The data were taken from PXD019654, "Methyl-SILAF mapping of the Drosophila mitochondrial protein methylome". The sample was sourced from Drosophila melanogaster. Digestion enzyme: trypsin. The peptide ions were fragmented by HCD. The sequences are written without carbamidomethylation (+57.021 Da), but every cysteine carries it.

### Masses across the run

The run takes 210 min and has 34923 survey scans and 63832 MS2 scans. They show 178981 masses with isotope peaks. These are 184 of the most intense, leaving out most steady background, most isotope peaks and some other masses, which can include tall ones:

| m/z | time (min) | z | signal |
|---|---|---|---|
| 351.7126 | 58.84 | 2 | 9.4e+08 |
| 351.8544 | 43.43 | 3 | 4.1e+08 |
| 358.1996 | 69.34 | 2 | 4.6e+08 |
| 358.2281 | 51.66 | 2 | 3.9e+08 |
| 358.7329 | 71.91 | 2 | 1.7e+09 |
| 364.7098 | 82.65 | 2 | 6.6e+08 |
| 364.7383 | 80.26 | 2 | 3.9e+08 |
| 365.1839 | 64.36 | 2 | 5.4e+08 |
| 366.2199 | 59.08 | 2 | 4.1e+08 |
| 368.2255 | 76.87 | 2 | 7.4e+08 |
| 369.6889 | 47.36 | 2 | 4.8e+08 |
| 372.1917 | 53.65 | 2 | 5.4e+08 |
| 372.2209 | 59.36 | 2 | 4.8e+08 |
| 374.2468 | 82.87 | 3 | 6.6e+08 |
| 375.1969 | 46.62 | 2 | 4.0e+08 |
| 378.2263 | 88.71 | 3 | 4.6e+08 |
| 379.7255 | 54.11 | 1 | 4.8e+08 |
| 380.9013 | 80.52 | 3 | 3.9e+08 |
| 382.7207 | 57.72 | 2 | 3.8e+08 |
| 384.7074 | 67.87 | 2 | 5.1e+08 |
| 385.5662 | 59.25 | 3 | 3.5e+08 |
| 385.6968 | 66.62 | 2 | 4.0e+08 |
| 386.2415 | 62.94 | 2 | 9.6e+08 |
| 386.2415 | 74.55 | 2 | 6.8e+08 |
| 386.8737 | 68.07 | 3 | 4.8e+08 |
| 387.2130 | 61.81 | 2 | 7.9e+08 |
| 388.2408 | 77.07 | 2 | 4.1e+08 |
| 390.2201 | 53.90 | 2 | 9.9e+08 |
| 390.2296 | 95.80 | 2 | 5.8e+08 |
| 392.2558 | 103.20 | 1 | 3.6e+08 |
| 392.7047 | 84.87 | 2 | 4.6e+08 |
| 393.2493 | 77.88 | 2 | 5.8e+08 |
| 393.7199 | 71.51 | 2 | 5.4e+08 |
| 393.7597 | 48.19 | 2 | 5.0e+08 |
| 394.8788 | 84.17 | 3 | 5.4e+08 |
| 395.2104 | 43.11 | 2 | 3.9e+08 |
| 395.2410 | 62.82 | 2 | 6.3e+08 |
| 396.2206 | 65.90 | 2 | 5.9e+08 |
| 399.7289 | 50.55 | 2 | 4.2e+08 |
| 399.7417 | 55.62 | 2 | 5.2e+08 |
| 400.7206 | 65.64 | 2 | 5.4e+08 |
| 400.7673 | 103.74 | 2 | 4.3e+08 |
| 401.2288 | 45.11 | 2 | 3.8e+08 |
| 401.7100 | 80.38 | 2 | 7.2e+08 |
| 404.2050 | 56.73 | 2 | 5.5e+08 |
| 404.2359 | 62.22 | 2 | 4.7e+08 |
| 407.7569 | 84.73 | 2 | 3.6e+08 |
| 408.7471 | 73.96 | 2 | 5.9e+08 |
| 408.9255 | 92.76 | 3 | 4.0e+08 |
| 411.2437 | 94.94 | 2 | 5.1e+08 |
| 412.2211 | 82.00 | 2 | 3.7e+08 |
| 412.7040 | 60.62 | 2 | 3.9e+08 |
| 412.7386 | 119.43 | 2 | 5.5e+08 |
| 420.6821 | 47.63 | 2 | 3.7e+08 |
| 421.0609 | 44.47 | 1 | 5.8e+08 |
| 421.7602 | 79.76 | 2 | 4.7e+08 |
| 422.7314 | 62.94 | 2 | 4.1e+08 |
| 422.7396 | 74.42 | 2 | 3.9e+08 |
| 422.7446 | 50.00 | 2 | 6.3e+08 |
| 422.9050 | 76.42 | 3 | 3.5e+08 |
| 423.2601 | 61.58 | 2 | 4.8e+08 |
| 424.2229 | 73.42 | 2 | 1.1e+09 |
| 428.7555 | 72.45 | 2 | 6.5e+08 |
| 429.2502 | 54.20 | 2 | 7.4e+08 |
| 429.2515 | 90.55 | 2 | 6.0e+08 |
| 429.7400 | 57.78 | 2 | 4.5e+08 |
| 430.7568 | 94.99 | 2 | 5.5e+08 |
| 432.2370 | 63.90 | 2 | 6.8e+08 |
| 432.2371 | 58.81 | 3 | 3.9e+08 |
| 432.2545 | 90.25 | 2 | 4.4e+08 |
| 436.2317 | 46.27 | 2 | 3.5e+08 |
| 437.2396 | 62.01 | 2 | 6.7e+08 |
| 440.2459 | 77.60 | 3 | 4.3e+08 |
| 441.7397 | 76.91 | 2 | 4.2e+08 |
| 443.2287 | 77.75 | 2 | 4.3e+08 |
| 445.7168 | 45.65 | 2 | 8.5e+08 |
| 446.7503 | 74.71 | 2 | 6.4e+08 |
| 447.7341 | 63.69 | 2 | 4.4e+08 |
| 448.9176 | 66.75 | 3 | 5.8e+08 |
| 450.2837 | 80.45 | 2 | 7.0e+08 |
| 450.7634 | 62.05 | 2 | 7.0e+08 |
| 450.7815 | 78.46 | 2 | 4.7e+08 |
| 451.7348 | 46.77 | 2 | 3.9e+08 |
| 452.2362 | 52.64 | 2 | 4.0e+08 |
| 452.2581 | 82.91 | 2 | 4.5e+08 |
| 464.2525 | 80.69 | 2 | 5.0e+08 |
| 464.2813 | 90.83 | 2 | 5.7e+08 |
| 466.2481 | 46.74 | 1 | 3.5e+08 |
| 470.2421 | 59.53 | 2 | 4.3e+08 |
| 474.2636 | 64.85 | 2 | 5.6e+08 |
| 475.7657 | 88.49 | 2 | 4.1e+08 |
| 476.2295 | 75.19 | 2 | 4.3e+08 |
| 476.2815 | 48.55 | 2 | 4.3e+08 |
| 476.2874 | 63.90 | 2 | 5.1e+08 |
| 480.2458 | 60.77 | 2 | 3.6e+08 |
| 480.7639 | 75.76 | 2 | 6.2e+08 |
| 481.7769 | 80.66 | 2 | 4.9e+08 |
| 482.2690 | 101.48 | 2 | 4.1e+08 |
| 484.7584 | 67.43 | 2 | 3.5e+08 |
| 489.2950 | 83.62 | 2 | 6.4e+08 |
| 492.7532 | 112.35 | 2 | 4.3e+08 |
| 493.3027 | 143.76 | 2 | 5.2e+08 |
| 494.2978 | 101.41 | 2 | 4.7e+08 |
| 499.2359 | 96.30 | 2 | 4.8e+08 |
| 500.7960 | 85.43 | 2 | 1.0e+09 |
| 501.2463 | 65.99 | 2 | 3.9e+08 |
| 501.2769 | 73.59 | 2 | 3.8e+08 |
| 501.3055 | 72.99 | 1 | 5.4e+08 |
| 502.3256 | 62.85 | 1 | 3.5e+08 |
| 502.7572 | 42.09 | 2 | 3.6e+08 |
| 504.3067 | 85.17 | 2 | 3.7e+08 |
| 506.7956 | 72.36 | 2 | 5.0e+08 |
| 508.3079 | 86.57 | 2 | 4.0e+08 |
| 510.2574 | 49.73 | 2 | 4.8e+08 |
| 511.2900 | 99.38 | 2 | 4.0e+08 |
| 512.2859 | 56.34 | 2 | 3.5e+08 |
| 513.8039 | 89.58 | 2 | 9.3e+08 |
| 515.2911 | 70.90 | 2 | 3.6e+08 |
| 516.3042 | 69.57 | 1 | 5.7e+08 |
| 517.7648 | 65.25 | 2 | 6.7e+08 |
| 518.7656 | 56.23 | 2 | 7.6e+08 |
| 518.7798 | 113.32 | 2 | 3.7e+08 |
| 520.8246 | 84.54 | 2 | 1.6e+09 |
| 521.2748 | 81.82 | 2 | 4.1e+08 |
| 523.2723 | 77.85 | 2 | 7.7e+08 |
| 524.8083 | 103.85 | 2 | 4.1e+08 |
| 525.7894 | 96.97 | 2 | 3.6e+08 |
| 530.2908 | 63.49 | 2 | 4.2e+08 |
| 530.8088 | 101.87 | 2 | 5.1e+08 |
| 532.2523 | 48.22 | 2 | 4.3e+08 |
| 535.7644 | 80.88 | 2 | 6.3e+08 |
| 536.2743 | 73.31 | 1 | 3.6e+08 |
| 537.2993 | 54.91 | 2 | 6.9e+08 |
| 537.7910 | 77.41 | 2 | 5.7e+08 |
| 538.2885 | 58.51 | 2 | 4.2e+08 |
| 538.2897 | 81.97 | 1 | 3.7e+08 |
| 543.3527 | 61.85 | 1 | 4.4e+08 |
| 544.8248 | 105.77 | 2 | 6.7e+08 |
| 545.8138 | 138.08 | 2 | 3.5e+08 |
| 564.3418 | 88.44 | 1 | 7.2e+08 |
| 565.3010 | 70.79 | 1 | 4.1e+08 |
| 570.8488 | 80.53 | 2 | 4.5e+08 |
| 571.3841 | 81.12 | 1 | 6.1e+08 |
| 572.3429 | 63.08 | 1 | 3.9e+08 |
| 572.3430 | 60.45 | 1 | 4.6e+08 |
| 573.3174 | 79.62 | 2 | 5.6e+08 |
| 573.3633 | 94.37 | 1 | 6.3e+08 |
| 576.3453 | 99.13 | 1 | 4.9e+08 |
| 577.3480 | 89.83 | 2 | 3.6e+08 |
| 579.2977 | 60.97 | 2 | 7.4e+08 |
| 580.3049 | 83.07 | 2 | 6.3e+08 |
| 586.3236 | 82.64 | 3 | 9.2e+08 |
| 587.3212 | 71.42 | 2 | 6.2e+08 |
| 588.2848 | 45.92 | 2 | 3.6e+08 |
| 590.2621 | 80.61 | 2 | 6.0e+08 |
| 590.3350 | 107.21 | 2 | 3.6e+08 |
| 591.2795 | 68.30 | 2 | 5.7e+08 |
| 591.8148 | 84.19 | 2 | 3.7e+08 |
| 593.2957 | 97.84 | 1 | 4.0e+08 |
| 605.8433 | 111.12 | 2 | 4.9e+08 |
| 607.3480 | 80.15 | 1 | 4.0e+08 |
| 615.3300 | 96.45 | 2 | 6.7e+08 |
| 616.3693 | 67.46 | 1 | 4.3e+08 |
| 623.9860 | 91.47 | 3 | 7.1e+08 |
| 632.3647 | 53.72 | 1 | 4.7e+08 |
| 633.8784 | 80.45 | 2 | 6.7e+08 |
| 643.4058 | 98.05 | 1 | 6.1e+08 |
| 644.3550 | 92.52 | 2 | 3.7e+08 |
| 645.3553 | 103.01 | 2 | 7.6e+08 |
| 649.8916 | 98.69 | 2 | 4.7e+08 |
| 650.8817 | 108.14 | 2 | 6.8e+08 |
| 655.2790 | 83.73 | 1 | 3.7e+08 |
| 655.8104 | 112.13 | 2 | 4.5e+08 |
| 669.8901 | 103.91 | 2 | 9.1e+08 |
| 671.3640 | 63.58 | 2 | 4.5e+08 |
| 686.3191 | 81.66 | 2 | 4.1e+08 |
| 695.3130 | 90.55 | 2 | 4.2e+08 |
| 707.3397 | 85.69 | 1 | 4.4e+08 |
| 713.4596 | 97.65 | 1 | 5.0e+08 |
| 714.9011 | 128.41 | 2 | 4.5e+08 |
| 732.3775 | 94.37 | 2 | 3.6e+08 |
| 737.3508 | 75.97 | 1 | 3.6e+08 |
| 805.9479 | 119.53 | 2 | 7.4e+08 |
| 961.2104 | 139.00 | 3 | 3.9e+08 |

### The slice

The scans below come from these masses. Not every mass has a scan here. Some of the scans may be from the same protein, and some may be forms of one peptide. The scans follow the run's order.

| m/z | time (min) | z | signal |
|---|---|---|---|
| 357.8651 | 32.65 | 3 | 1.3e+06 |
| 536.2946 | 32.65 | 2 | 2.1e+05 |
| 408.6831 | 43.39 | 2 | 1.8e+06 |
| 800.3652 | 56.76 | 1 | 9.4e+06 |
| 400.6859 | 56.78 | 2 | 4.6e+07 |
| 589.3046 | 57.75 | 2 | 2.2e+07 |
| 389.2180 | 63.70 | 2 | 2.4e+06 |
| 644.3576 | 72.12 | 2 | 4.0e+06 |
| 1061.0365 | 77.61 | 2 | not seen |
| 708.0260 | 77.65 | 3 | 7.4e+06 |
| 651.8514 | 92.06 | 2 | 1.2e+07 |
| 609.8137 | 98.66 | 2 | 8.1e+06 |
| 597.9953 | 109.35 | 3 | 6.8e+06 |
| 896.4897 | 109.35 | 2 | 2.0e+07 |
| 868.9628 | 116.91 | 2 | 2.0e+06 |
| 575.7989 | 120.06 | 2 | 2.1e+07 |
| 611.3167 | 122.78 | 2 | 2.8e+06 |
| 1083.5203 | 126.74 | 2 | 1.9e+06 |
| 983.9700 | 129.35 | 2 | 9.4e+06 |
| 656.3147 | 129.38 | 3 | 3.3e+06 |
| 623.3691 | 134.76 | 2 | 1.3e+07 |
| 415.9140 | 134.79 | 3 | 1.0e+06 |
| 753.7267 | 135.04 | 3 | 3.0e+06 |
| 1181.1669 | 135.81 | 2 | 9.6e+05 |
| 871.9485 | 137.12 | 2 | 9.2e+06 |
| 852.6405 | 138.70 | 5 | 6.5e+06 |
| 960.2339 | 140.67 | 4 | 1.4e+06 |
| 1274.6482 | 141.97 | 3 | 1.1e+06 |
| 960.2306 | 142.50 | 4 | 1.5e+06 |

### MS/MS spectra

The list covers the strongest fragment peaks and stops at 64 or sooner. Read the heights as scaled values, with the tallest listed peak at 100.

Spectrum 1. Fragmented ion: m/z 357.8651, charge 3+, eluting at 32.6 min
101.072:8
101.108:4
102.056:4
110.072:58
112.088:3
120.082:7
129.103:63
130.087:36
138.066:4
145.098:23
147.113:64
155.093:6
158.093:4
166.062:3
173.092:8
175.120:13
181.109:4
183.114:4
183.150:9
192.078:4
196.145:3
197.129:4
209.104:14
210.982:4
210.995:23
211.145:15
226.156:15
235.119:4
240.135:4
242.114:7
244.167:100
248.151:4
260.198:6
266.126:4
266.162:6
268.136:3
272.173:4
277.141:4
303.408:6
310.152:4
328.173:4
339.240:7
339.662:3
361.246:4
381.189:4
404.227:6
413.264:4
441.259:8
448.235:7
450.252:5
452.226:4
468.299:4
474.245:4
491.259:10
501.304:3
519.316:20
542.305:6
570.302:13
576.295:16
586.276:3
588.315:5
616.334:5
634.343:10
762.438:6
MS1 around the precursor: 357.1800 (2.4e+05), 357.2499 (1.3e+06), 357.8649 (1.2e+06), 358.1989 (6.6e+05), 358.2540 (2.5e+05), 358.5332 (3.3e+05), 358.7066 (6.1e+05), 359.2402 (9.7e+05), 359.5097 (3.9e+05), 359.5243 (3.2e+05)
Likeliest peptide: TAHKN(+0.98)GTTLK, probability 0.99
Source protein: fumarate hydratase (Fum1, Q8SXM1)
Peak assignments: 101.11 [immonium K] | 110.07 [immonium H] | 129.10 [y1-18] | 130.09 [y1-17] | 145.10 [a2] | 147.11 [y1] | 173.09 [b2] | 260.20 [y2] | 268.14 [b5-18^2] | 277.14 [b5^2] | 310.15 [b3] | 361.25 [y3] | 381.19 [internal HKN(+0.98)] | 450.25 [y8^2] | 452.23 [internal AHKN(+0.98)] | 501.30 [y5-18] | 519.32 [y5] | 616.33 [y6-18] | 634.34 [y6] | 762.44 [y7]

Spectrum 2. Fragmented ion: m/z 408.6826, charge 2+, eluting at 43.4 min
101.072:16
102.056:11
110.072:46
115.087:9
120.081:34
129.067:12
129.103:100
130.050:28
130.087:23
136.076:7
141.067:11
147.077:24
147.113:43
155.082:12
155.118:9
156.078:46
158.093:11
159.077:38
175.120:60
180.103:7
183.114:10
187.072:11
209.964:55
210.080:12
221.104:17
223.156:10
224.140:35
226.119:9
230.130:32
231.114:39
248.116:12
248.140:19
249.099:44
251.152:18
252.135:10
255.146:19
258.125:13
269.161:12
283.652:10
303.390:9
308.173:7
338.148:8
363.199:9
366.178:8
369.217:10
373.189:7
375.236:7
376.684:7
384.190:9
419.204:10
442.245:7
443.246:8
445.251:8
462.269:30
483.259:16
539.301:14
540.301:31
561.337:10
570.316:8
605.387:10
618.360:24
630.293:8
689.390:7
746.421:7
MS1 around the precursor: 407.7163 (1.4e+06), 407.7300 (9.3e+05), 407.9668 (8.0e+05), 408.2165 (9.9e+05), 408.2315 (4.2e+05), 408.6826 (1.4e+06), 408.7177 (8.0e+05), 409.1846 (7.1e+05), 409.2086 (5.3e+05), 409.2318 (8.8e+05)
Likeliest peptide: DAM(+15.99)VEVH, probability 0.85
Source protein: fumarate hydratase (Fum1, Q8SXM1)
Peak assignments: 102.06 [immonium E] | 110.07 [immonium H] | 156.08 [y1] | 159.08 [a2] | 187.07 [b2] | 255.15 [y2] | 366.18 [y3-18] | 376.68 [prec-64^2] | 384.19 [y3] | 483.26 [y4] | 630.29 [y5]

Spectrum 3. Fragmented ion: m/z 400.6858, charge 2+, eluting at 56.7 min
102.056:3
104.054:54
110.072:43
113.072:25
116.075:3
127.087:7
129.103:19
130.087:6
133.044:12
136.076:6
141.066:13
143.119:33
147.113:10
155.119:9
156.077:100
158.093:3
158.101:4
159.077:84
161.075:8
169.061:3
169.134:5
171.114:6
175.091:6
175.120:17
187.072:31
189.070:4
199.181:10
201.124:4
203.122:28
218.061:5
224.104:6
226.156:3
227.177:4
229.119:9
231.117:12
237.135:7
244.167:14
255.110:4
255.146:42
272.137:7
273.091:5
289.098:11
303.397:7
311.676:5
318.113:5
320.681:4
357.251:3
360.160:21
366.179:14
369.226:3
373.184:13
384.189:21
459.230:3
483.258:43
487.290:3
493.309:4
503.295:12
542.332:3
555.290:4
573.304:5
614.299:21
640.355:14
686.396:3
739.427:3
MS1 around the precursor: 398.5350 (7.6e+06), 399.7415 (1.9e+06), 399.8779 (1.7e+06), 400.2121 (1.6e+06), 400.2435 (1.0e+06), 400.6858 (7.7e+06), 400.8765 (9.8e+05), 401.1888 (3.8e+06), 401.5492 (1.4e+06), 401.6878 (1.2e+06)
Compared with scan 2, this peptide measures about 15.99 Da lighter. The peaks in common include that scan's b2, y1, y2, y3 and y4. Moved by the same mass: scan 2's y5 to 614.30.
Likeliest peptide: DAMVEVH, probability 0.98
Source protein: fumarate hydratase (Fum1, Q8SXM1)
Peak assignments: 102.06 [immonium E] | 104.05 [immonium M] | 110.07 [immonium H] | 156.08 [y1] | 159.08 [a2] | 169.06 [b2-18] | 187.07 [b2] | 201.12 [internal VE-28] | 203.12 [internal MV-28] | 229.12 [internal VE] | 231.12 [internal MV] | 237.14 [y2-18] | 255.15 [y2] | 318.11 [b3] | 360.16 [internal MVE] | 366.18 [y3-18] | 384.19 [y3] | 459.23 [internal MVEV] | 483.26 [y4] | 614.30 [y5]

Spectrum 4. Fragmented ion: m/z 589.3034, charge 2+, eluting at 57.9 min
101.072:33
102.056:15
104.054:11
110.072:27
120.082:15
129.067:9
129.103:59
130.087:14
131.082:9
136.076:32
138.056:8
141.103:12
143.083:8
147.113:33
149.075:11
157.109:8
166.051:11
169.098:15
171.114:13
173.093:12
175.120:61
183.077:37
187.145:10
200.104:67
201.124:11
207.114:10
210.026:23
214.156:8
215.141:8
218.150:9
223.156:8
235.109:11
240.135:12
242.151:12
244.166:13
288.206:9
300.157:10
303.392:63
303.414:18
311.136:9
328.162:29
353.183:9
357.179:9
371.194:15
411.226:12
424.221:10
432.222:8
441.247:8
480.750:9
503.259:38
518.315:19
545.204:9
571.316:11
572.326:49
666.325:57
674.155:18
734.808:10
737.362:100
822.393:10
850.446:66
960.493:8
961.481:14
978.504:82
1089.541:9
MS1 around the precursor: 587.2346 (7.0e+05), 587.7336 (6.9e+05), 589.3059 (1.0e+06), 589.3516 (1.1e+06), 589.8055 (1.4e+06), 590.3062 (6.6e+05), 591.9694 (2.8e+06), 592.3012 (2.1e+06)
Likeliest peptide: AQQLAYAQER, probability 0.99
Source protein: fumarate hydratase (Fum1, Q8SXM1)
Peak assignments: 101.07 [immonium Q] | 102.06 [immonium E] | 136.08 [immonium Y] | 157.11 [y1-18] | 175.12 [y1] | 183.08 [b2-17] | 200.10 [b2] | 207.11 [internal AY-28] | 214.16 [internal QL-28] | 235.11 [internal AY] | 242.15 [internal QL] | 311.14 [b3-17] | 328.16 [b3] | 424.22 [b4-17] | 432.22 [y3] | 441.25 [b4] | 480.75 [y8-18^2] | 503.26 [y4] | 666.33 [y5] | 737.36 [y6] | 850.45 [y7] | 960.49 [y8-18] | 961.48 [y8-17] | 978.50 [y8] | 1089.54 [y9-17]

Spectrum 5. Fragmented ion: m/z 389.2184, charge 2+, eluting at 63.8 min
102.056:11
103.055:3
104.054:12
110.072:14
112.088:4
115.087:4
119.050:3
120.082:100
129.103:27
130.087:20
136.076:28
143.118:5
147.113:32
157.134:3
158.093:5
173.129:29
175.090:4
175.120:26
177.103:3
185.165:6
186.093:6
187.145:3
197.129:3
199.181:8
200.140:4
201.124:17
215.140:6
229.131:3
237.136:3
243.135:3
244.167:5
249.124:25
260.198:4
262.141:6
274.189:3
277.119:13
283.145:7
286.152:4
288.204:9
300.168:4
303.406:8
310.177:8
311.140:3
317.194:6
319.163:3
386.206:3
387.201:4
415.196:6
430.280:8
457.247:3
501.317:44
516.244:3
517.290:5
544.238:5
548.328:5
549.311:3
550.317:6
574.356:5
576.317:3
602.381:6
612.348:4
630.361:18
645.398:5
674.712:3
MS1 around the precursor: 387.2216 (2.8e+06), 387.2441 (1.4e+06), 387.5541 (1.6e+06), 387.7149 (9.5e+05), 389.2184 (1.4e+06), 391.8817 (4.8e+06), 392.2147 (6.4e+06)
Likeliest peptide: FEALAAR, probability 0.99
Source protein: fumarate hydratase (Fum1, Q8SXM1)
Peak assignments: 102.06 [immonium E] | 112.09 [immonium R-17] | 120.08 [immonium F] | 158.09 [y1-17] | 175.12 [y1] | 229.13 [y2-17] | 249.12 [a2] | 277.12 [b2] | 300.17 [y3-17] | 317.19 [y3] | 430.28 [y4] | 501.32 [y5] | 612.35 [y6-18] | 630.36 [y6]

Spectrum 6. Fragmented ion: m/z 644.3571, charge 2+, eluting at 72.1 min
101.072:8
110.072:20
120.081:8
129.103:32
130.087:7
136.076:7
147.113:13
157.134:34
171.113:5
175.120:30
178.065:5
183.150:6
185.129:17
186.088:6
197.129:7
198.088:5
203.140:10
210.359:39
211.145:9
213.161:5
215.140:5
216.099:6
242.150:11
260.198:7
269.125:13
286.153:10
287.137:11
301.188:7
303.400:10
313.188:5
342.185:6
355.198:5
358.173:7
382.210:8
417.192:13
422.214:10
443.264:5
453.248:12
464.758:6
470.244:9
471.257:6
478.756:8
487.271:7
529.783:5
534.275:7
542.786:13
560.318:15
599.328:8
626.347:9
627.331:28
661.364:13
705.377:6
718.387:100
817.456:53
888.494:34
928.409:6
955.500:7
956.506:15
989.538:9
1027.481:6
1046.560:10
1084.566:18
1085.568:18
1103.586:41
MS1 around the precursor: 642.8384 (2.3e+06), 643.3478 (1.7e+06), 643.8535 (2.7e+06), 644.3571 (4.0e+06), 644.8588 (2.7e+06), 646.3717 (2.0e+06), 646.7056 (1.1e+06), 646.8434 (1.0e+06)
Likeliest peptide: ALGGTAVGTGLNTR, probability 0.99
Source protein: fumarate hydratase (Fum1, Q8SXM1)
Peak assignments: 157.13 [a2] | 171.11 [internal LG] | 175.12 [y1] | 185.13 [b2] | 198.09 [internal NT-18] | 216.10 [internal NT] | 242.15 [b3] | 287.14 [internal GGTA] | 382.21 [b5-18] | 443.26 [a6] | 453.25 [b6-18] | 471.26 [b6] | 560.32 [y5] | 661.36 [y6] | 718.39 [y7] | 817.46 [y8] | 888.49 [y9] | 989.54 [y10] | 1046.56 [y11] | 1085.57 [y12-18] | 1103.59 [y12]

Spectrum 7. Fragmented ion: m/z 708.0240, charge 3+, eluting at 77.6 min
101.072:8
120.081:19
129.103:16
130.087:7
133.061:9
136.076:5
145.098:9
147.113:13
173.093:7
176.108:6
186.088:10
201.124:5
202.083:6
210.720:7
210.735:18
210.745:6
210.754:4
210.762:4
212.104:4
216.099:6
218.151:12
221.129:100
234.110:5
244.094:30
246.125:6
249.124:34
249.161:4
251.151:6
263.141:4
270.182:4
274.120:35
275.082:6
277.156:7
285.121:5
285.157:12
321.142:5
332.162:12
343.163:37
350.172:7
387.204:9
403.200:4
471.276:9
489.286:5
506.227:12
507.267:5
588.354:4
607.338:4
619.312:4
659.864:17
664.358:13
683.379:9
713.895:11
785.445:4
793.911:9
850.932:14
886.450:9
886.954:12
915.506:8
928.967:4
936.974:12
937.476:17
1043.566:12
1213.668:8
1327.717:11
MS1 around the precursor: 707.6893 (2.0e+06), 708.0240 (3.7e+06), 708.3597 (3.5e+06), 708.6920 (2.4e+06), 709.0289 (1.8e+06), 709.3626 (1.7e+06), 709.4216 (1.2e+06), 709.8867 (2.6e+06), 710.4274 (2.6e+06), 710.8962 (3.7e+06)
Likeliest peptide: TFTANCVNGIQANRENIAK picked at isotope +1, probability 0.99
Source protein: fumarate hydratase (Fum1, Q8SXM1)
Peak assignments: 101.07 [immonium Q] | 120.08 [immonium F] | 129.10 [y1-18] | 130.09 [y1-17] | 145.10 [internal TA-28] | 147.11 [y1] | 173.09 [internal TA] | 186.09 [internal AN] | 201.12 [y2-17] | 216.10 [internal EN-28] | 218.15 [y2] | 221.13 [a2] | 244.09 [internal EN] | 249.12 [b2] | 275.08 [internal NC] | 285.16 [internal NGI] | 332.16 [b3-18] | 350.17 [b3] | 403.20 [b4-18] | 607.34 [y11^2] | 664.36 [y12^2] | 713.90 [y13^2] | 793.91 [y14^2] | 850.93 [y15^2] | 886.45 [y16^2] | 886.95 [y16^2+i] | 915.51 [y8] | 936.97 [y17^2] | 937.48 [y17^2+i] | 1043.57 [y9] | 1213.67 [y11] | 1327.72 [y12]

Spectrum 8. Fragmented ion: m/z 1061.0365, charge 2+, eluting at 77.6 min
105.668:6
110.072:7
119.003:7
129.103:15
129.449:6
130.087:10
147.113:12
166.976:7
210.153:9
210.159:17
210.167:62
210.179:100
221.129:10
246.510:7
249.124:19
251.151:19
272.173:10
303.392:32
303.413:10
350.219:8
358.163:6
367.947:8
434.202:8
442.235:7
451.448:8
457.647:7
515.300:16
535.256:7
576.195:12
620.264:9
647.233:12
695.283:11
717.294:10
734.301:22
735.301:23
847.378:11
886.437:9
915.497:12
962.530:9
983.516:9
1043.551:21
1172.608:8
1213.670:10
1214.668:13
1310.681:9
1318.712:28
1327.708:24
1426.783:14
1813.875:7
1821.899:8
Likeliest peptide: TFTANCVNGIQANRENIAK, probability 0.99
Source protein: fumarate hydratase (Fum1, Q8SXM1)
Peak assignments: 129.10 [y1-18] | 130.09 [y1-17] | 147.11 [y1] | 221.13 [a2] | 249.12 [b2] | 434.20 [internal FTAN] | 535.26 [b5] | 695.28 [b6] | 886.44 [y16^2] | 915.50 [y8] | 1043.55 [y9] | 1213.67 [y11] | 1214.67 [y11+i] | 1310.68 [y12-17] | 1327.71 [y12] | 1426.78 [y13]

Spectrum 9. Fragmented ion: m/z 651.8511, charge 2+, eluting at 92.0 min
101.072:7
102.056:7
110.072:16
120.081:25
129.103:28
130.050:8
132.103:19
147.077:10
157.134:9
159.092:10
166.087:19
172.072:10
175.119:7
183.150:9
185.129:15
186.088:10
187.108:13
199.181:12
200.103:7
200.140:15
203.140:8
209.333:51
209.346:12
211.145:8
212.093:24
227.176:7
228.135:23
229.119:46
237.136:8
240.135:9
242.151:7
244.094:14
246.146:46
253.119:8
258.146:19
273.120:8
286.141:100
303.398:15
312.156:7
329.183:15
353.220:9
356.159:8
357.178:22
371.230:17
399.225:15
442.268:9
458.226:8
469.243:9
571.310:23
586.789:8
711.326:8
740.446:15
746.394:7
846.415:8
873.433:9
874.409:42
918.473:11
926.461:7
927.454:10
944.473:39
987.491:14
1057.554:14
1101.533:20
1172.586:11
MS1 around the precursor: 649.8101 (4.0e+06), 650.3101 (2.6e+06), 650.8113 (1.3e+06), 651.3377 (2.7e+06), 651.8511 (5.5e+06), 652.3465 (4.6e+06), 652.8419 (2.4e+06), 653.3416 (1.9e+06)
Likeliest peptide: NGTTLKEEAINL, probability 0.99
Source protein: fumarate hydratase (Fum1, Q8SXM1)
Peak assignments: 102.06 [immonium E] | 132.10 [y1] | 172.07 [b2] | 228.14 [y2-18] | 229.12 [y2-17] | 246.15 [y2] | 273.12 [b3] | 353.22 [internal LKE-18] | 356.16 [b4-18] | 371.23 [internal LKE] | 458.23 [internal KEEA] | 469.24 [b5-18] | 873.43 [b8] | 926.46 [b9-18] | 944.47 [b9] | 1057.55 [b10]

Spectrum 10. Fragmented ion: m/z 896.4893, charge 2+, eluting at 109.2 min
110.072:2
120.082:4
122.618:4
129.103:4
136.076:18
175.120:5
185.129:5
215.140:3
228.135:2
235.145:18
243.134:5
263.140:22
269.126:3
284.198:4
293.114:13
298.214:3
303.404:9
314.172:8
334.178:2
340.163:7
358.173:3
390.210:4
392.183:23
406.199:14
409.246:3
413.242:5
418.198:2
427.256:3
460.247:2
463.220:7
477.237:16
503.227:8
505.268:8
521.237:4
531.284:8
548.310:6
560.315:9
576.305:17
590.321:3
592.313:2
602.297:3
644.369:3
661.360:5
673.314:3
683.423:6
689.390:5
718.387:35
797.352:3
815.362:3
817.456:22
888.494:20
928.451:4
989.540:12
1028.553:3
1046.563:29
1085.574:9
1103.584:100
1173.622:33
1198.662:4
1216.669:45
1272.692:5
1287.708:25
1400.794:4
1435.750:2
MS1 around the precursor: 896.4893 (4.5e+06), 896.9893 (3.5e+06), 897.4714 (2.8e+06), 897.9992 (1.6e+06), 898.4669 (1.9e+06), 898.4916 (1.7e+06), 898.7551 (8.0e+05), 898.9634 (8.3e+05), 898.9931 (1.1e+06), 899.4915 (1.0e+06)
Compared with scan 6, the neutral mass is about 504.26 Da heavier. The peaks in common include that scan's y5, y6, y7, y8, y9, y10, y11 and y12. Moved by the same mass: scan 6's b2 to 689.39 (b6 here).
Likeliest peptide: VYELALGGTAVGTGLNTR, probability 0.99
Source protein: fumarate hydratase (Fum1, Q8SXM1)
Peak assignments: 136.08 [immonium Y] | 175.12 [y1] | 185.13 [internal LA] | 215.14 [internal EL-28] | 228.14 [internal LN] | 235.15 [a2] | 243.13 [internal EL] | 263.14 [b2] | 293.11 [internal YE] | 298.21 [internal LAL] | 314.17 [internal ELA] | 390.21 [y3] | 392.18 [b3] | 406.20 [internal YEL] | 427.26 [internal ELAL] | 477.24 [internal YELA] | 505.27 [b4] | 548.31 [a5] | 560.32 [y5] | 576.31 [b5] | 661.36 [y6] | 689.39 [b6] | 718.39 [y7] | 817.46 [y8] | 888.49 [y9] | 989.54 [y10] | 1028.55 [y11-18] | 1046.56 [y11] | 1085.57 [y12-18] | 1103.58 [y12] | 1198.66 [y13-18] | 1216.67 [y13] | 1287.71 [y14] | 1400.79 [y15]

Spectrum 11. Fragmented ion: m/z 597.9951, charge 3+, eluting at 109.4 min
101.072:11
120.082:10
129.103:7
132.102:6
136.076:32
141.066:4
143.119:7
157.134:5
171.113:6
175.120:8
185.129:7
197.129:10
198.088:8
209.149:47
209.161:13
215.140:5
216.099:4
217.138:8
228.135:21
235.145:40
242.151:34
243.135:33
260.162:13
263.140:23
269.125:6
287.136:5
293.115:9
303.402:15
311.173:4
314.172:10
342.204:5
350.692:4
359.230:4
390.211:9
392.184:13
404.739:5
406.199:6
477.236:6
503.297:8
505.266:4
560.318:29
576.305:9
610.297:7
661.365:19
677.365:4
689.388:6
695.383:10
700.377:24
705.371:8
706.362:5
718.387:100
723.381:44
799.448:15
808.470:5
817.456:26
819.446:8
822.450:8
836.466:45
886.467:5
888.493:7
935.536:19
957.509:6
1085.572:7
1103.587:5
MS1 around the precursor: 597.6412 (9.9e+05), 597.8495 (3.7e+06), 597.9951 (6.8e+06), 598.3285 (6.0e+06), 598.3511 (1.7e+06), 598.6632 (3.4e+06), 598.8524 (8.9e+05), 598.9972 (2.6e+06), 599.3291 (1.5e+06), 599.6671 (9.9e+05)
The same neutral mass as scan 10, in a different charge state and at about the same time. The peaks in common include scan 10's y1, y3, y5, y6, y7, y8, y9 and y12.
Likeliest peptide: VYELALGGTAVGTGLNTR, probability 0.99
Source protein: fumarate hydratase (Fum1, Q8SXM1)
Peak assignments: 136.08 [immonium Y] | 143.12 [internal LG-28] | 157.13 [internal LA-28] | 171.11 [internal LG] | 175.12 [y1] | 185.13 [internal LA] | 198.09 [internal NT-18] | 215.14 [internal EL-28] | 216.10 [internal NT] | 228.14 [internal LN] | 235.15 [a2] | 242.15 [internal ALG] | 243.14 [internal EL] | 263.14 [b2] | 287.14 [internal GGTA] | 293.12 [internal YE] | 314.17 [internal ELA] | 350.69 [y7-18^2] | 390.21 [y3] | 392.18 [b3] | 406.20 [internal YEL] | 477.24 [internal YELA] | 503.30 [y4] | 505.27 [b4] | 560.32 [y5] | 576.31 [b5] | 661.37 [y6] | 689.39 [b6] | 700.38 [y7-18] | 718.39 [y7] | 799.45 [y8-18] | 817.46 [y8] | 886.47 [b9-18] | 888.49 [y9] | 957.51 [b10-18] | 1085.57 [y12-18] | 1103.59 [y12]

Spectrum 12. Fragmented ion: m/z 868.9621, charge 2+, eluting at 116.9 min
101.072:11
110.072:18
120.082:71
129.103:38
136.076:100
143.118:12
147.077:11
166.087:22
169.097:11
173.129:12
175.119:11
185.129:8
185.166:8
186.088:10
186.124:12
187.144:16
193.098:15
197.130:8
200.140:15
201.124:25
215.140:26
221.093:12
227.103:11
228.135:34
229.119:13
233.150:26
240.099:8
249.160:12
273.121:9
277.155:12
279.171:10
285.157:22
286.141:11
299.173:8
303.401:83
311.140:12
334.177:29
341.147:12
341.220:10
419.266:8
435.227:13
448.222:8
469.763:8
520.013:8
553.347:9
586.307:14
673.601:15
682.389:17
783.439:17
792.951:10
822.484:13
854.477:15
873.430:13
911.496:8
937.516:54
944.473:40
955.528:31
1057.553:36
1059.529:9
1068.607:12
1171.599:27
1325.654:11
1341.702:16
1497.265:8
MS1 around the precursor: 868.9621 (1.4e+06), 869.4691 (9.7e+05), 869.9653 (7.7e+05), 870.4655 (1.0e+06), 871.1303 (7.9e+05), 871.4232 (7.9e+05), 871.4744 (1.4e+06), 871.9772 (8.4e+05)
Against scan 9, the neutral mass is about 434.22 Da heavier. Shared peaks include scan 9's b3, b8, b9 and b10.
Likeliest peptide: NGTTLKEEAINLGYLT, probability 0.99
Source protein: fumarate hydratase (Fum1, Q8SXM1)
Peak assignments: 136.08 [immonium Y] | 215.14 [y2-18] | 233.15 [y2] | 273.12 [b3] | 285.16 [internal NLG] | 299.17 [internal AIN] | 334.18 [internal LGY] | 341.22 [internal INL] | 435.23 [y4-18] | 448.22 [internal NLGY] | 586.31 [b11^2] | 682.39 [y12^2] | 783.44 [y14^2] | 873.43 [b8] | 944.47 [b9] | 1057.55 [b10] | 1171.60 [b11] | 1341.70 [b13]

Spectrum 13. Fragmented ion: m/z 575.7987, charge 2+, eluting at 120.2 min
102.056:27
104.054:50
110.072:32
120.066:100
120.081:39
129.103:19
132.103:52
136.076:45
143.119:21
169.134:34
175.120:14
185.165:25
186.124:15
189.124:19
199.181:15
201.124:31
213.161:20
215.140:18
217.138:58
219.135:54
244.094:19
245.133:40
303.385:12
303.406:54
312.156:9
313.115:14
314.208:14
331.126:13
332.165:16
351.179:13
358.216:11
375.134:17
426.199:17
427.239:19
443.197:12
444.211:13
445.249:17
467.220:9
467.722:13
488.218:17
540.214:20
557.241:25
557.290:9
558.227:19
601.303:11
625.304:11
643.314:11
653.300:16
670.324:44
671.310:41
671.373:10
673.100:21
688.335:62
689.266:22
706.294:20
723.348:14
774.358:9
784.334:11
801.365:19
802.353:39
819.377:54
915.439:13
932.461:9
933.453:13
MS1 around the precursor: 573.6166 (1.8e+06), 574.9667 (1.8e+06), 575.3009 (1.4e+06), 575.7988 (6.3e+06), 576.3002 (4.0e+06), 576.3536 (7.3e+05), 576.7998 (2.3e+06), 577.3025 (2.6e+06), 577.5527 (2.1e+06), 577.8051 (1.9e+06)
Likeliest peptide: IMNESLMLVT, probability 0.99
Source protein: fumarate hydratase (Fum1, Q8SXM1)
Peak assignments: 102.06 [y1-18] | 104.05 [immonium M] | 120.07 [y1] | 185.17 [internal LV-28] | 201.12 [y2-18] | 213.16 [internal LV] | 217.14 [a2] | 219.14 [y2] | 244.09 [internal NE] | 245.13 [b2] | 313.12 [internal NES-18] | 314.21 [y3-18] | 331.13 [internal NES] | 332.17 [internal SLM] | 358.22 [internal LML] | 375.13 [internal MNE] | 444.21 [internal NESL] | 445.25 [y4-18] | 488.22 [b4] | 557.24 [b5-18] | 558.23 [b5-17] | 670.32 [b6-18] | 671.31 [b6-17] | 688.34 [b6] | 801.37 [b7-18] | 802.35 [b7-17] | 819.38 [b7] | 915.44 [b8-17] | 932.46 [b8]

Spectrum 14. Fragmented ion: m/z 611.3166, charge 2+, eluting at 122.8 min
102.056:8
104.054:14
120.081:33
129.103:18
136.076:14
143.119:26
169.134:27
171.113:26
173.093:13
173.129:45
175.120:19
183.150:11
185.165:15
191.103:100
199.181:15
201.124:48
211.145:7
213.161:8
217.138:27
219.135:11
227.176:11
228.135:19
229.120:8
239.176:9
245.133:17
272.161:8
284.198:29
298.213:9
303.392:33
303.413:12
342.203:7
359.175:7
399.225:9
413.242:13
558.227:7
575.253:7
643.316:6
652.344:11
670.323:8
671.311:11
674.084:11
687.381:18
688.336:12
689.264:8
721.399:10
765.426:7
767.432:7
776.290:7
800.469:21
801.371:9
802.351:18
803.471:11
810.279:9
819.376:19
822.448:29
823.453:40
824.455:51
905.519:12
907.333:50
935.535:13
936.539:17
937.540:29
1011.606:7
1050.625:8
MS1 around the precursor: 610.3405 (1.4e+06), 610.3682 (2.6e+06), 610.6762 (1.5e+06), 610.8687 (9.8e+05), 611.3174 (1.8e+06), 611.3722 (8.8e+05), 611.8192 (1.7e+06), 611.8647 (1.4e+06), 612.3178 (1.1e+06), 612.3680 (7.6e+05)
Against scan 13, the neutral mass is about 71.04 Da heavier. The peaks in common include scan 13's b2, b6 and b7. Shifted by that mass: that scan's y1 to 191.10 (y2 here).
Likeliest peptide: IMNESLMLVTA, probability 0.99
Source protein: fumarate hydratase (Fum1, Q8SXM1)
Peak assignments: 102.06 [immonium E] | 104.05 [immonium M] | 173.09 [y2-18] | 191.10 [y2] | 217.14 [a2] | 245.13 [b2] | 272.16 [y3-18] | 359.18 [b3] | 558.23 [b5-17] | 575.25 [b5] | 670.32 [b6-18] | 671.31 [b6-17] | 688.34 [b6] | 801.37 [b7-18] | 802.35 [b7-17] | 819.38 [b7]

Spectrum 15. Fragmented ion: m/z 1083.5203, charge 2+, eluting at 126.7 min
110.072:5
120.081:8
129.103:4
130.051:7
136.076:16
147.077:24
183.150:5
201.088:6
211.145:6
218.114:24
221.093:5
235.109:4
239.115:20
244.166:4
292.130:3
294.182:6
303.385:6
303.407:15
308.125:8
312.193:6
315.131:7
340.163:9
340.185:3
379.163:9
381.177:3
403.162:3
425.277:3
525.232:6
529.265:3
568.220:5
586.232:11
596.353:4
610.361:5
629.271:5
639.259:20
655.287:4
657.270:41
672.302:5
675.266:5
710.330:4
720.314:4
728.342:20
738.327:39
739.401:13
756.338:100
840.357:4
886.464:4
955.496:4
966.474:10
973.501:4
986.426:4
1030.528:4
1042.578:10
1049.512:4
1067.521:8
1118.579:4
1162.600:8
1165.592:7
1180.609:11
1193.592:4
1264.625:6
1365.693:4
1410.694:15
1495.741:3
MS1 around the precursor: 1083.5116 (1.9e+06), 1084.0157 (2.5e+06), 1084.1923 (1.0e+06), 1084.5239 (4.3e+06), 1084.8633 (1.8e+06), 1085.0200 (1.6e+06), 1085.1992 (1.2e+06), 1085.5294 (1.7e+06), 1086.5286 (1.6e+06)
Likeliest peptide: THTMDAVPLTLGQEFSGYAQ, probability 0.99
Source protein: fumarate hydratase (Fum1, Q8SXM1)
Peak assignments: 110.07 [immonium H] | 120.08 [immonium F] | 130.05 [y1-17] | 136.08 [immonium Y] | 147.08 [y1] | 183.15 [internal PL-28] | 201.09 [y2-17] | 211.15 [internal PL] | 218.11 [y2] | 221.09 [internal GY] | 235.11 [internal FS] | 239.12 [b2] | 292.13 [internal FSG] | 294.18 [internal PLT-18] | 308.13 [internal SGY] | 312.19 [internal PLT] | 315.13 [internal GQE] | 340.16 [b3] | 379.16 [internal SGYA] | 381.18 [y3] | 425.28 [internal PLTL] | 525.23 [y5] | 568.22 [b5-18] | 586.23 [b5] | 610.36 [internal PLTLGQ] | 629.27 [a6] | 639.26 [b6-18] | 657.27 [b6] | 672.30 [y6] | 728.34 [a7] | 738.33 [b7-18] | 756.34 [b7] | 966.47 [b9] | 986.43 [y9] | 1049.51 [b10-18] | 1067.52 [b10] | 1162.60 [b11-18] | 1180.61 [b11] | 1365.69 [b13] | 1410.69 [y13]

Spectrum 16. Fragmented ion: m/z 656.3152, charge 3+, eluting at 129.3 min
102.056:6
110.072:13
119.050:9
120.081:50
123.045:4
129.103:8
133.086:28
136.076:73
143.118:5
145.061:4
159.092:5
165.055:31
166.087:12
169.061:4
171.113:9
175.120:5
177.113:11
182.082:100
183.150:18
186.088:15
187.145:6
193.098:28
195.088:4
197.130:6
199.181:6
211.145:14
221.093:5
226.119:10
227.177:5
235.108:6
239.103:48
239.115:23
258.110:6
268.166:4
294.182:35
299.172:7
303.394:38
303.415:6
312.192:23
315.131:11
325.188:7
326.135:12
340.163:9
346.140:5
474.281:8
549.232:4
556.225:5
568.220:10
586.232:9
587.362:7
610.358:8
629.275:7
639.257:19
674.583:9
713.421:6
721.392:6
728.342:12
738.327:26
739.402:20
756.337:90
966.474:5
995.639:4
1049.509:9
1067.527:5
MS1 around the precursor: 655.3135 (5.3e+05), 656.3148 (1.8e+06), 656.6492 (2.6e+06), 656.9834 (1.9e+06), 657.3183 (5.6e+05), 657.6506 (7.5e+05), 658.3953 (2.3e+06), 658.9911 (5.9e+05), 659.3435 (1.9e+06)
Against scan 15, this peptide measures about 199.10 Da lighter. Shared peaks include that scan's b2, b3, b5, b7, b9 and b10. Shifted by that mass: scan 15's y5 to 326.14 (y3 here).
Likeliest peptide: THTMDAVPLTLGQEFSGY, probability 0.99
Source protein: fumarate hydratase (Fum1, Q8SXM1)
Peak assignments: 102.06 [immonium E] | 110.07 [immonium H] | 120.08 [immonium F] | 136.08 [immonium Y] | 143.12 [internal AV-28] | 145.06 [internal SG] | 171.11 [internal AV] | 182.08 [y1] | 183.15 [internal PL-28] | 186.09 [internal GQ] | 197.13 [internal VP] | 211.15 [internal PL] | 221.09 [y2-18] | 235.11 [internal FS] | 239.10 [y2] | 239.12 [b2] | 258.11 [internal QE] | 268.17 [internal AVP] | 294.18 [internal PLT-18] | 299.17 [internal LGQ] | 312.19 [internal PLT] | 315.13 [internal GQE] | 326.14 [y3] | 340.16 [b3] | 568.22 [b5-18] | 586.23 [b5] | 610.36 [internal PLTLGQ] | 639.26 [b6-18] | 728.34 [a7] | 738.33 [b7-18] | 756.34 [b7] | 966.47 [b9] | 1049.51 [b10-18] | 1067.53 [b10]

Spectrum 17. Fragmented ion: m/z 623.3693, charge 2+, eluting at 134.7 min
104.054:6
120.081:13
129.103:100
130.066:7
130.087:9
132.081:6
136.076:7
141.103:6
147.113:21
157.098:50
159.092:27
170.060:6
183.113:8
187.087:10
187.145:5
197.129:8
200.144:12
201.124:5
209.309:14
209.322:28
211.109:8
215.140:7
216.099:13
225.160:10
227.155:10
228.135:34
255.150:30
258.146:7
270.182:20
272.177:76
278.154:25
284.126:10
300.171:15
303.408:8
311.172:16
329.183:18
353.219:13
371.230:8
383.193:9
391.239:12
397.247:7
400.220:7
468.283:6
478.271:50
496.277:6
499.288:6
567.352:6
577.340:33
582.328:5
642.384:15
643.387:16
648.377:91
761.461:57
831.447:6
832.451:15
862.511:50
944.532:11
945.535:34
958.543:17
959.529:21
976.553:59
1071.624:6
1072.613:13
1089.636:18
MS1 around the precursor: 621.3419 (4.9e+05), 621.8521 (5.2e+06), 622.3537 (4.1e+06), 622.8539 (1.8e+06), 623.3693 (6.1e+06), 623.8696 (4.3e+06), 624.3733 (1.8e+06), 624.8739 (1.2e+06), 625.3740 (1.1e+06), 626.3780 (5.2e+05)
Likeliest peptide: GVLNTIAVSLMK, probability 0.99
Source protein: fumarate hydratase (Fum1, Q8SXM1)
Peak assignments: 104.05 [immonium M] | 129.10 [a2] | 130.09 [y1-17] | 147.11 [y1] | 157.10 [b2] | 183.11 [internal SL-18] | 187.15 [internal TI-28] | 197.13 [internal TI-18] | 201.12 [internal SL] | 215.14 [internal TI] | 216.10 [internal NT] | 228.14 [internal LN] | 258.15 [internal AVS] | 270.18 [b3] | 278.15 [y2] | 311.17 [internal LNT-18] | 329.18 [internal LNT] | 371.23 [internal IAVS] | 391.24 [y3] | 400.22 [internal NTIA] | 478.27 [y4] | 577.34 [y5] | 648.38 [y6] | 761.46 [y7] | 862.51 [y8] | 958.54 [y9-18] | 959.53 [y9-17] | 976.55 [y9] | 1071.62 [y10-18] | 1072.61 [y10-17] | 1089.64 [y10]

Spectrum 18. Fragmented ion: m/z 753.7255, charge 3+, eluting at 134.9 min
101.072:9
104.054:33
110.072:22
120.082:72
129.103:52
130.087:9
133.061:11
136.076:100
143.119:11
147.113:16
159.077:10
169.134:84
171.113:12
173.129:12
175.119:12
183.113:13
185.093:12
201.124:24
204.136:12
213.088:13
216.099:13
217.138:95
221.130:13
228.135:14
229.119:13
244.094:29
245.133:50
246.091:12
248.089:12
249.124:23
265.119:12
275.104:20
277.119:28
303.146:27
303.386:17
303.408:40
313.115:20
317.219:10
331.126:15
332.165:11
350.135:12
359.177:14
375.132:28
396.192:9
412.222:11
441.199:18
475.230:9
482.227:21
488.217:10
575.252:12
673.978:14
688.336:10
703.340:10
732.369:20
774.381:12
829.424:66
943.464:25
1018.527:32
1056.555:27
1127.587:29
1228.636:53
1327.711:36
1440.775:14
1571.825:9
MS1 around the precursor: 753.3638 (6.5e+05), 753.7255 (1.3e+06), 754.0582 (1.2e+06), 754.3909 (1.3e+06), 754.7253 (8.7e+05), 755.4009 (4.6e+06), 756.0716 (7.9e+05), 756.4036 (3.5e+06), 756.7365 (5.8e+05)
Relative to scan 14, the neutral mass is about 1037.54 Da heavier. Shared peaks include that scan's b2, b3, b5 and b6. Shifted by that mass: scan 14's y2 to 1228.64 (y11 here).
Likeliest peptide: IMNESLMLVTALNPHIGYDK, probability 0.99
Source protein: fumarate hydratase (Fum1, Q8SXM1)
Peak assignments: 104.05 [immonium M] | 110.07 [immonium H] | 129.10 [y1-18] | 130.09 [y1-17] | 136.08 [immonium Y] | 143.12 [internal IG-28] | 147.11 [y1] | 171.11 [internal IG] | 173.13 [internal SL-28] | 183.11 [internal SL-18] | 201.12 [internal SL] | 216.10 [internal NE-28] | 217.14 [a2] | 228.14 [internal LN] | 244.09 [internal NE] | 245.13 [b2] | 246.09 [internal MN] | 313.12 [internal NES-18] | 331.13 [internal NES] | 332.17 [internal SLM] | 359.18 [b3] | 375.13 [internal MNE] | 482.23 [y4] | 488.22 [b4] | 575.25 [b5] | 688.34 [b6] | 732.37 [y6] | 829.42 [y7] | 943.46 [y8] | 1056.56 [y9] | 1127.59 [y10] | 1228.64 [y11] | 1327.71 [y12] | 1571.83 [y14]

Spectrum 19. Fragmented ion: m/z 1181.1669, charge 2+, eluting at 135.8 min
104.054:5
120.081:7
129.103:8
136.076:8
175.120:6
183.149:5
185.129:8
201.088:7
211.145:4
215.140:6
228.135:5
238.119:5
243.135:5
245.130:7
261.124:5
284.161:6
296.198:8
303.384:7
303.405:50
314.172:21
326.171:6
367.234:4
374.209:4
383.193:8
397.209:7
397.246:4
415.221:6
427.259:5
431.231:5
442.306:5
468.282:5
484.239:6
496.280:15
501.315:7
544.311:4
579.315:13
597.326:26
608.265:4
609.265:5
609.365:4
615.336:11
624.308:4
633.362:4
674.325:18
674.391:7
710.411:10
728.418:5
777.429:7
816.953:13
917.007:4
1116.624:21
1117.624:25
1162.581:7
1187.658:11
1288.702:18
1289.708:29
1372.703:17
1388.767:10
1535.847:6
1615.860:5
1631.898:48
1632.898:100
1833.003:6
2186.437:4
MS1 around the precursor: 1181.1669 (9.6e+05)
Likeliest peptide: IAELTSLPFVTAPNKFEALAAR picked at isotope +2, probability 0.60; or IAELTSLPFVTAPN(+0.98)KFEALAAR picked at isotope +1, probability 0.35
Source protein: fumarate hydratase (Fum1, Q8SXM1)
Peak assignments (top candidate): 120.08 [immonium F] | 175.12 [y1] | 185.13 [b2] | 314.17 [b3] | 415.22 [internal AELT] | 427.26 [b4] | 501.32 [y5] | 597.33 [b6-18] | 615.34 [b6] | 710.41 [b7-18] | 728.42 [b7] | 777.43 [y7] | 1116.62 [y10] | 1117.62 [y10+i] | 1187.66 [y11] | 1288.70 [y12] | 1289.71 [y12+i] | 1631.90 [y15] | 1632.90 [y15+i]

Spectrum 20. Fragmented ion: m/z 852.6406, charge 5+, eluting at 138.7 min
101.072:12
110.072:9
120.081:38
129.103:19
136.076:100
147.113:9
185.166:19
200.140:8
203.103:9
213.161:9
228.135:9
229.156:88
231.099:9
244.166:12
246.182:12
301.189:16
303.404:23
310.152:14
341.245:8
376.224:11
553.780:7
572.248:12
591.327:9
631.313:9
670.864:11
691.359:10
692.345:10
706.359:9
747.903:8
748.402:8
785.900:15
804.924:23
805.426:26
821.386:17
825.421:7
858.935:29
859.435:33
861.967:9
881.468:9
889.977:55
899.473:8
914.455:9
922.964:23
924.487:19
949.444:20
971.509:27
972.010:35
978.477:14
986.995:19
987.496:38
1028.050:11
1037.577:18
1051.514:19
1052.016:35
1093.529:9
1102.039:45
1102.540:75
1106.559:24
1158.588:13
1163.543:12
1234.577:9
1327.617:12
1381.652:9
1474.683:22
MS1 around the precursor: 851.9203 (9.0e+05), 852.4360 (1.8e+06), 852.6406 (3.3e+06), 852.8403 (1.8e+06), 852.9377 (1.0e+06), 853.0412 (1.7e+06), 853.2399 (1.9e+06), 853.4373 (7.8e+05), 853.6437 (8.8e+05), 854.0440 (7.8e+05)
Likeliest peptide: TAHKNGTTLKEEAINLGYLTEQQFNDWVRPEQMLGPK picked at isotope +2, probability 0.99
Source protein: fumarate hydratase (Fum1, Q8SXM1)
Peak assignments: 101.07 [immonium Q] | 110.07 [immonium H] | 120.08 [immonium F] | 129.10 [y1-18] | 136.08 [immonium Y] | 147.11 [y1] | 200.14 [internal IN-28] | 203.10 [internal TT] | 228.14 [internal IN] | 231.10 [internal TE] | 244.17 [y2] | 301.19 [y3] | 310.15 [b3] | 670.86 [y11^2] | 691.36 [b13^2] | 692.35 [b7-18] | 747.90 [b14^2] | 748.40 [b14^2+i] | 804.92 [b15^2] | 805.43 [b15^2+i] | 858.94 [y14^2] | 859.44 [y14^2+i] | 889.98 [b17^2] | 899.47 [y8] | 914.46 [y15-17^2] | 922.96 [y15^2] | 924.49 [b9] | 971.51 [b18^2] | 972.01 [b18^2+i] | 978.48 [y16-17^2] | 987.00 [y16^2] | 987.50 [y16^2+i] | 1028.05 [b19^2] | 1051.51 [y17^2] | 1052.02 [y17^2+i] | 1093.53 [y18-17^2] | 1102.04 [y18^2] | 1102.54 [y18^2+i] | 1158.59 [y19^2]

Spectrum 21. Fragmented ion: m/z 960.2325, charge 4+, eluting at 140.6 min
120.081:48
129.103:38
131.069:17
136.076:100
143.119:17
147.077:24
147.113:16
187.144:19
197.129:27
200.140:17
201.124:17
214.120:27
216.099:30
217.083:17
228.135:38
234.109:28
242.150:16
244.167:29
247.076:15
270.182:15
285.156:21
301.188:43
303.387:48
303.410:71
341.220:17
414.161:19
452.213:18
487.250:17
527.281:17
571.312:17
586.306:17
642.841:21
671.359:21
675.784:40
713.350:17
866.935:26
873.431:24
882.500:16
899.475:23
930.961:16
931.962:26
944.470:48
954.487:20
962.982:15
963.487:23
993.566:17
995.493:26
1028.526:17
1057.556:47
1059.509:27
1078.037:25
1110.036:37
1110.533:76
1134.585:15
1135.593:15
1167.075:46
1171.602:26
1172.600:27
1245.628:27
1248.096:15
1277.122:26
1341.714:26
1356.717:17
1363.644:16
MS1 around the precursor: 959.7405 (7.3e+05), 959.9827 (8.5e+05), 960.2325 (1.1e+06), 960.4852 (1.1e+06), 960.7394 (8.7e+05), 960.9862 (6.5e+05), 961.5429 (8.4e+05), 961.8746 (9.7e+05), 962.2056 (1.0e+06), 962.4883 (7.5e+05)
Likeliest peptide: NGTTLKEEAINLGYLTEQ(+0.98)QFNDWVRPEQM(+15.99)LGPK picked at isotope +1, probability 0.40; or NGTTLKEEAINLGYLTEQQFNDW(+15.99)VRPEQMLGPK picked at isotope +2, probability 0.30; or NGTTLKEEAINLGYLTEQQFNDWVRPEQM(+15.99)LGPK picked at isotope +2, probability 0.15
Source protein: fumarate hydratase (Fum1, Q8SXM1)
Peak assignments (top candidate): 120.08 [immonium F] | 129.10 [y1-18] | 136.08 [immonium Y] | 147.11 [y1] | 200.14 [internal IN-28] | 228.14 [internal IN] | 244.17 [y2] | 285.16 [internal NLG] | 301.19 [y3] | 341.22 [internal INL] | 487.25 [b5] | 527.28 [y9-18^2] | 586.31 [b11^2] | 642.84 [b12^2] | 671.36 [b13^2] | 866.94 [y14^2] | 873.43 [b8] | 930.96 [y15^2] | 944.47 [b9] | 963.49 [y16-64^2] | 995.49 [y16^2] | 1057.56 [b10] | 1110.53 [y18^2] | 1167.08 [y19^2] | 1171.60 [b11] | 1172.60 [b11+i] | 1277.12 [y21^2] | 1341.71 [b13] | 1356.72 [y11]

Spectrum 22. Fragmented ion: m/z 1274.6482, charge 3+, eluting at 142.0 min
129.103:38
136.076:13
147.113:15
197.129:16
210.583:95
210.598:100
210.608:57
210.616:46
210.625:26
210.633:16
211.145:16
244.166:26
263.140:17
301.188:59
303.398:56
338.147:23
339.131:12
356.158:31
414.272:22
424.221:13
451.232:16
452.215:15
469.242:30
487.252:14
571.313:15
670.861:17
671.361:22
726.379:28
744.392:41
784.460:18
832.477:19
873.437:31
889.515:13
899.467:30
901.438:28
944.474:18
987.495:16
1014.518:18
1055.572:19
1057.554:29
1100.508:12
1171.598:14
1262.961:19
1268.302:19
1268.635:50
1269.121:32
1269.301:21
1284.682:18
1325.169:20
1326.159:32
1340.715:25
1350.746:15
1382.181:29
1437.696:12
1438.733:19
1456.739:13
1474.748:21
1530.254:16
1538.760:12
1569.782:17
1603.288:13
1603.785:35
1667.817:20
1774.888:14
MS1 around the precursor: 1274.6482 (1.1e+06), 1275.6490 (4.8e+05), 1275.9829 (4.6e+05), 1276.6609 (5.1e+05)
Likeliest peptide: NGTTLKEEAINLGYLTEQQFNDWVRPEQMLGPK picked at isotope +2, probability 0.98
Source protein: fumarate hydratase (Fum1, Q8SXM1)
Peak assignments: 129.10 [y1-18] | 136.08 [immonium Y] | 147.11 [y1] | 244.17 [y2] | 301.19 [y3] | 356.16 [b4-18] | 414.27 [y4] | 469.24 [b5-18] | 487.25 [b5] | 670.86 [y11^2] | 671.36 [b13^2] | 726.38 [b7-18] | 744.39 [b7] | 873.44 [b8] | 899.47 [y8] | 944.47 [b9] | 1055.57 [y9] | 1057.55 [b10] | 1171.60 [b11] | 1268.30 [prec-17^3] | 1268.64 [y21^2] | 1284.68 [b12] | 1325.17 [y22^2] | 1340.72 [y11] | 1382.18 [y23^2] | 1438.73 [y24^2] | 1530.25 [y26-17^2] | 1538.76 [y26^2] | 1569.78 [y13] | 1603.29 [y27^2] | 1603.79 [y27^2+i]

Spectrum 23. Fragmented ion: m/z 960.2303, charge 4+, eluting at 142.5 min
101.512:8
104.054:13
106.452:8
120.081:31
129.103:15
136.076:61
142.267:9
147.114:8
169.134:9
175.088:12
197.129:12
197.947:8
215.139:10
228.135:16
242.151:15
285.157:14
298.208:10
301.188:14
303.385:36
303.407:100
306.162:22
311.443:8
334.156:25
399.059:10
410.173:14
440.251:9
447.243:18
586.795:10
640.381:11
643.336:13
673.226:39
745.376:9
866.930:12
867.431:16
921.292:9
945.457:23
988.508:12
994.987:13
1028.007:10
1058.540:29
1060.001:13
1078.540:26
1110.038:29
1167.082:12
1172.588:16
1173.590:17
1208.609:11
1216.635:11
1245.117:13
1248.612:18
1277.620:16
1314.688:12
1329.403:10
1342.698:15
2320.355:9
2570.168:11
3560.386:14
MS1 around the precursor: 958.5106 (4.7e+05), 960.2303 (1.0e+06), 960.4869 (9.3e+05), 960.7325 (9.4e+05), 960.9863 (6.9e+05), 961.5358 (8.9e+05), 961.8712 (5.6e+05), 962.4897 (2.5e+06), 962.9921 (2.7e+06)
Likeliest peptide: N(+0.98)GTTLKEEAINLGYLTEQQFNDWVRPEQM(+15.99)LGPK picked at isotope +1, probability 0.90
Source protein: fumarate hydratase (Fum1, Q8SXM1)
Peak assignments: 104.05 [immonium M] | 120.08 [immonium F] | 129.10 [y1-18] | 136.08 [immonium Y] | 147.11 [y1] | 285.16 [internal NLG] | 301.19 [y3] | 586.80 [b11^2] | 643.34 [b12^2] | 745.38 [b7] | 866.93 [y14^2] | 867.43 [y14^2+i] | 945.46 [b9] | 988.51 [y25^3] | 994.99 [y16^2] | 1058.54 [b10] | 1110.04 [y18^2] | 1172.59 [b11] | 1173.59 [b11+i] | 1314.69 [a13] | 1342.70 [b13]

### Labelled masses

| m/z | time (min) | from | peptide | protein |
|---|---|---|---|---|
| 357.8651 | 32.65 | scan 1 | TAHKN(+0.98)GTTLK | Fum1 |
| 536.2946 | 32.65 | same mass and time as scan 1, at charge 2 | TAHKN(+0.98)GTTLK | Fum1 |
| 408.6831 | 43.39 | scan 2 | DAM(+15.99)VEVH | Fum1 |
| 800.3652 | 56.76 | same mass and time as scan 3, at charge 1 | DAMVEVH | Fum1 |
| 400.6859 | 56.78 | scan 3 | DAMVEVH | Fum1 |
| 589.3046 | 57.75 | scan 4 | AQQLAYAQER | Fum1 |
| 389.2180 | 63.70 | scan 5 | FEALAAR | Fum1 |
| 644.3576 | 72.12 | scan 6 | ALGGTAVGTGLNTR | Fum1 |
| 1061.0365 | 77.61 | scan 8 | TFTANCVNGIQANRENIAK | Fum1 |
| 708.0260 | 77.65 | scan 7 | TFTANCVNGIQANRENIAK picked at isotope +1 | Fum1 |
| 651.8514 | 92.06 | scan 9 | NGTTLKEEAINL | Fum1 |
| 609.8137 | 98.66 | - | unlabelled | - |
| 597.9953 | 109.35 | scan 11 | VYELALGGTAVGTGLNTR | Fum1 |
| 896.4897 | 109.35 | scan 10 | VYELALGGTAVGTGLNTR | Fum1 |
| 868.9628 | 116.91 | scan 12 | NGTTLKEEAINLGYLT | Fum1 |
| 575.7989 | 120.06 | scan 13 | IMNESLMLVT | Fum1 |
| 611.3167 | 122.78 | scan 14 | IMNESLMLVTA | Fum1 |
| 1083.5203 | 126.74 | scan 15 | THTMDAVPLTLGQEFSGYAQ | Fum1 |
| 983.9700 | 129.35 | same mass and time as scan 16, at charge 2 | THTMDAVPLTLGQEFSGY | Fum1 |
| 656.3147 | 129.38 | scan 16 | THTMDAVPLTLGQEFSGY | Fum1 |
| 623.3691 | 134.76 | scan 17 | GVLNTIAVSLMK | Fum1 |
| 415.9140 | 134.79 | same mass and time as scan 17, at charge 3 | GVLNTIAVSLMK | Fum1 |
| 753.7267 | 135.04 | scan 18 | IMNESLMLVTALNPHIGYDK | Fum1 |
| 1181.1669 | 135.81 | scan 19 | IAELTSLPFVTAPNKFEALAAR picked at isotope +2 (uncertain) | Fum1 |
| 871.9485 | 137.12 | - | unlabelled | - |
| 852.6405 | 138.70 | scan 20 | TAHKNGTTLKEEAINLGYLTEQQFNDWVRPEQMLGPK picked at isotope +2 | Fum1 |
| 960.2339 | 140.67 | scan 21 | NGTTLKEEAINLGYLTEQ(+0.98)QFNDWVRPEQM(+15.99)LGPK picked at isotope +1 (modification uncertain) | Fum1 |
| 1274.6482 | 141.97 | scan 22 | NGTTLKEEAINLGYLTEQQFNDWVRPEQMLGPK picked at isotope +2 | Fum1 |
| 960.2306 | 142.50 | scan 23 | N(+0.98)GTTLKEEAINLGYLTEQQFNDWVRPEQM(+15.99)LGPK picked at isotope +1 | Fum1 |

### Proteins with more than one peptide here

- Scans 1, 2, 3, 4, 5, 6, 7, 8, 9, 10, 11, 12, 13, 14, 15, 16, 17, 18, 19, 20, 21, 22 and 23: 18 peptides of fumarate hydratase (Fum1, Q8SXM1). These scans cover residues 219-246, 254-271, 282-322, 414-452 and 459-495 of its 495 residues.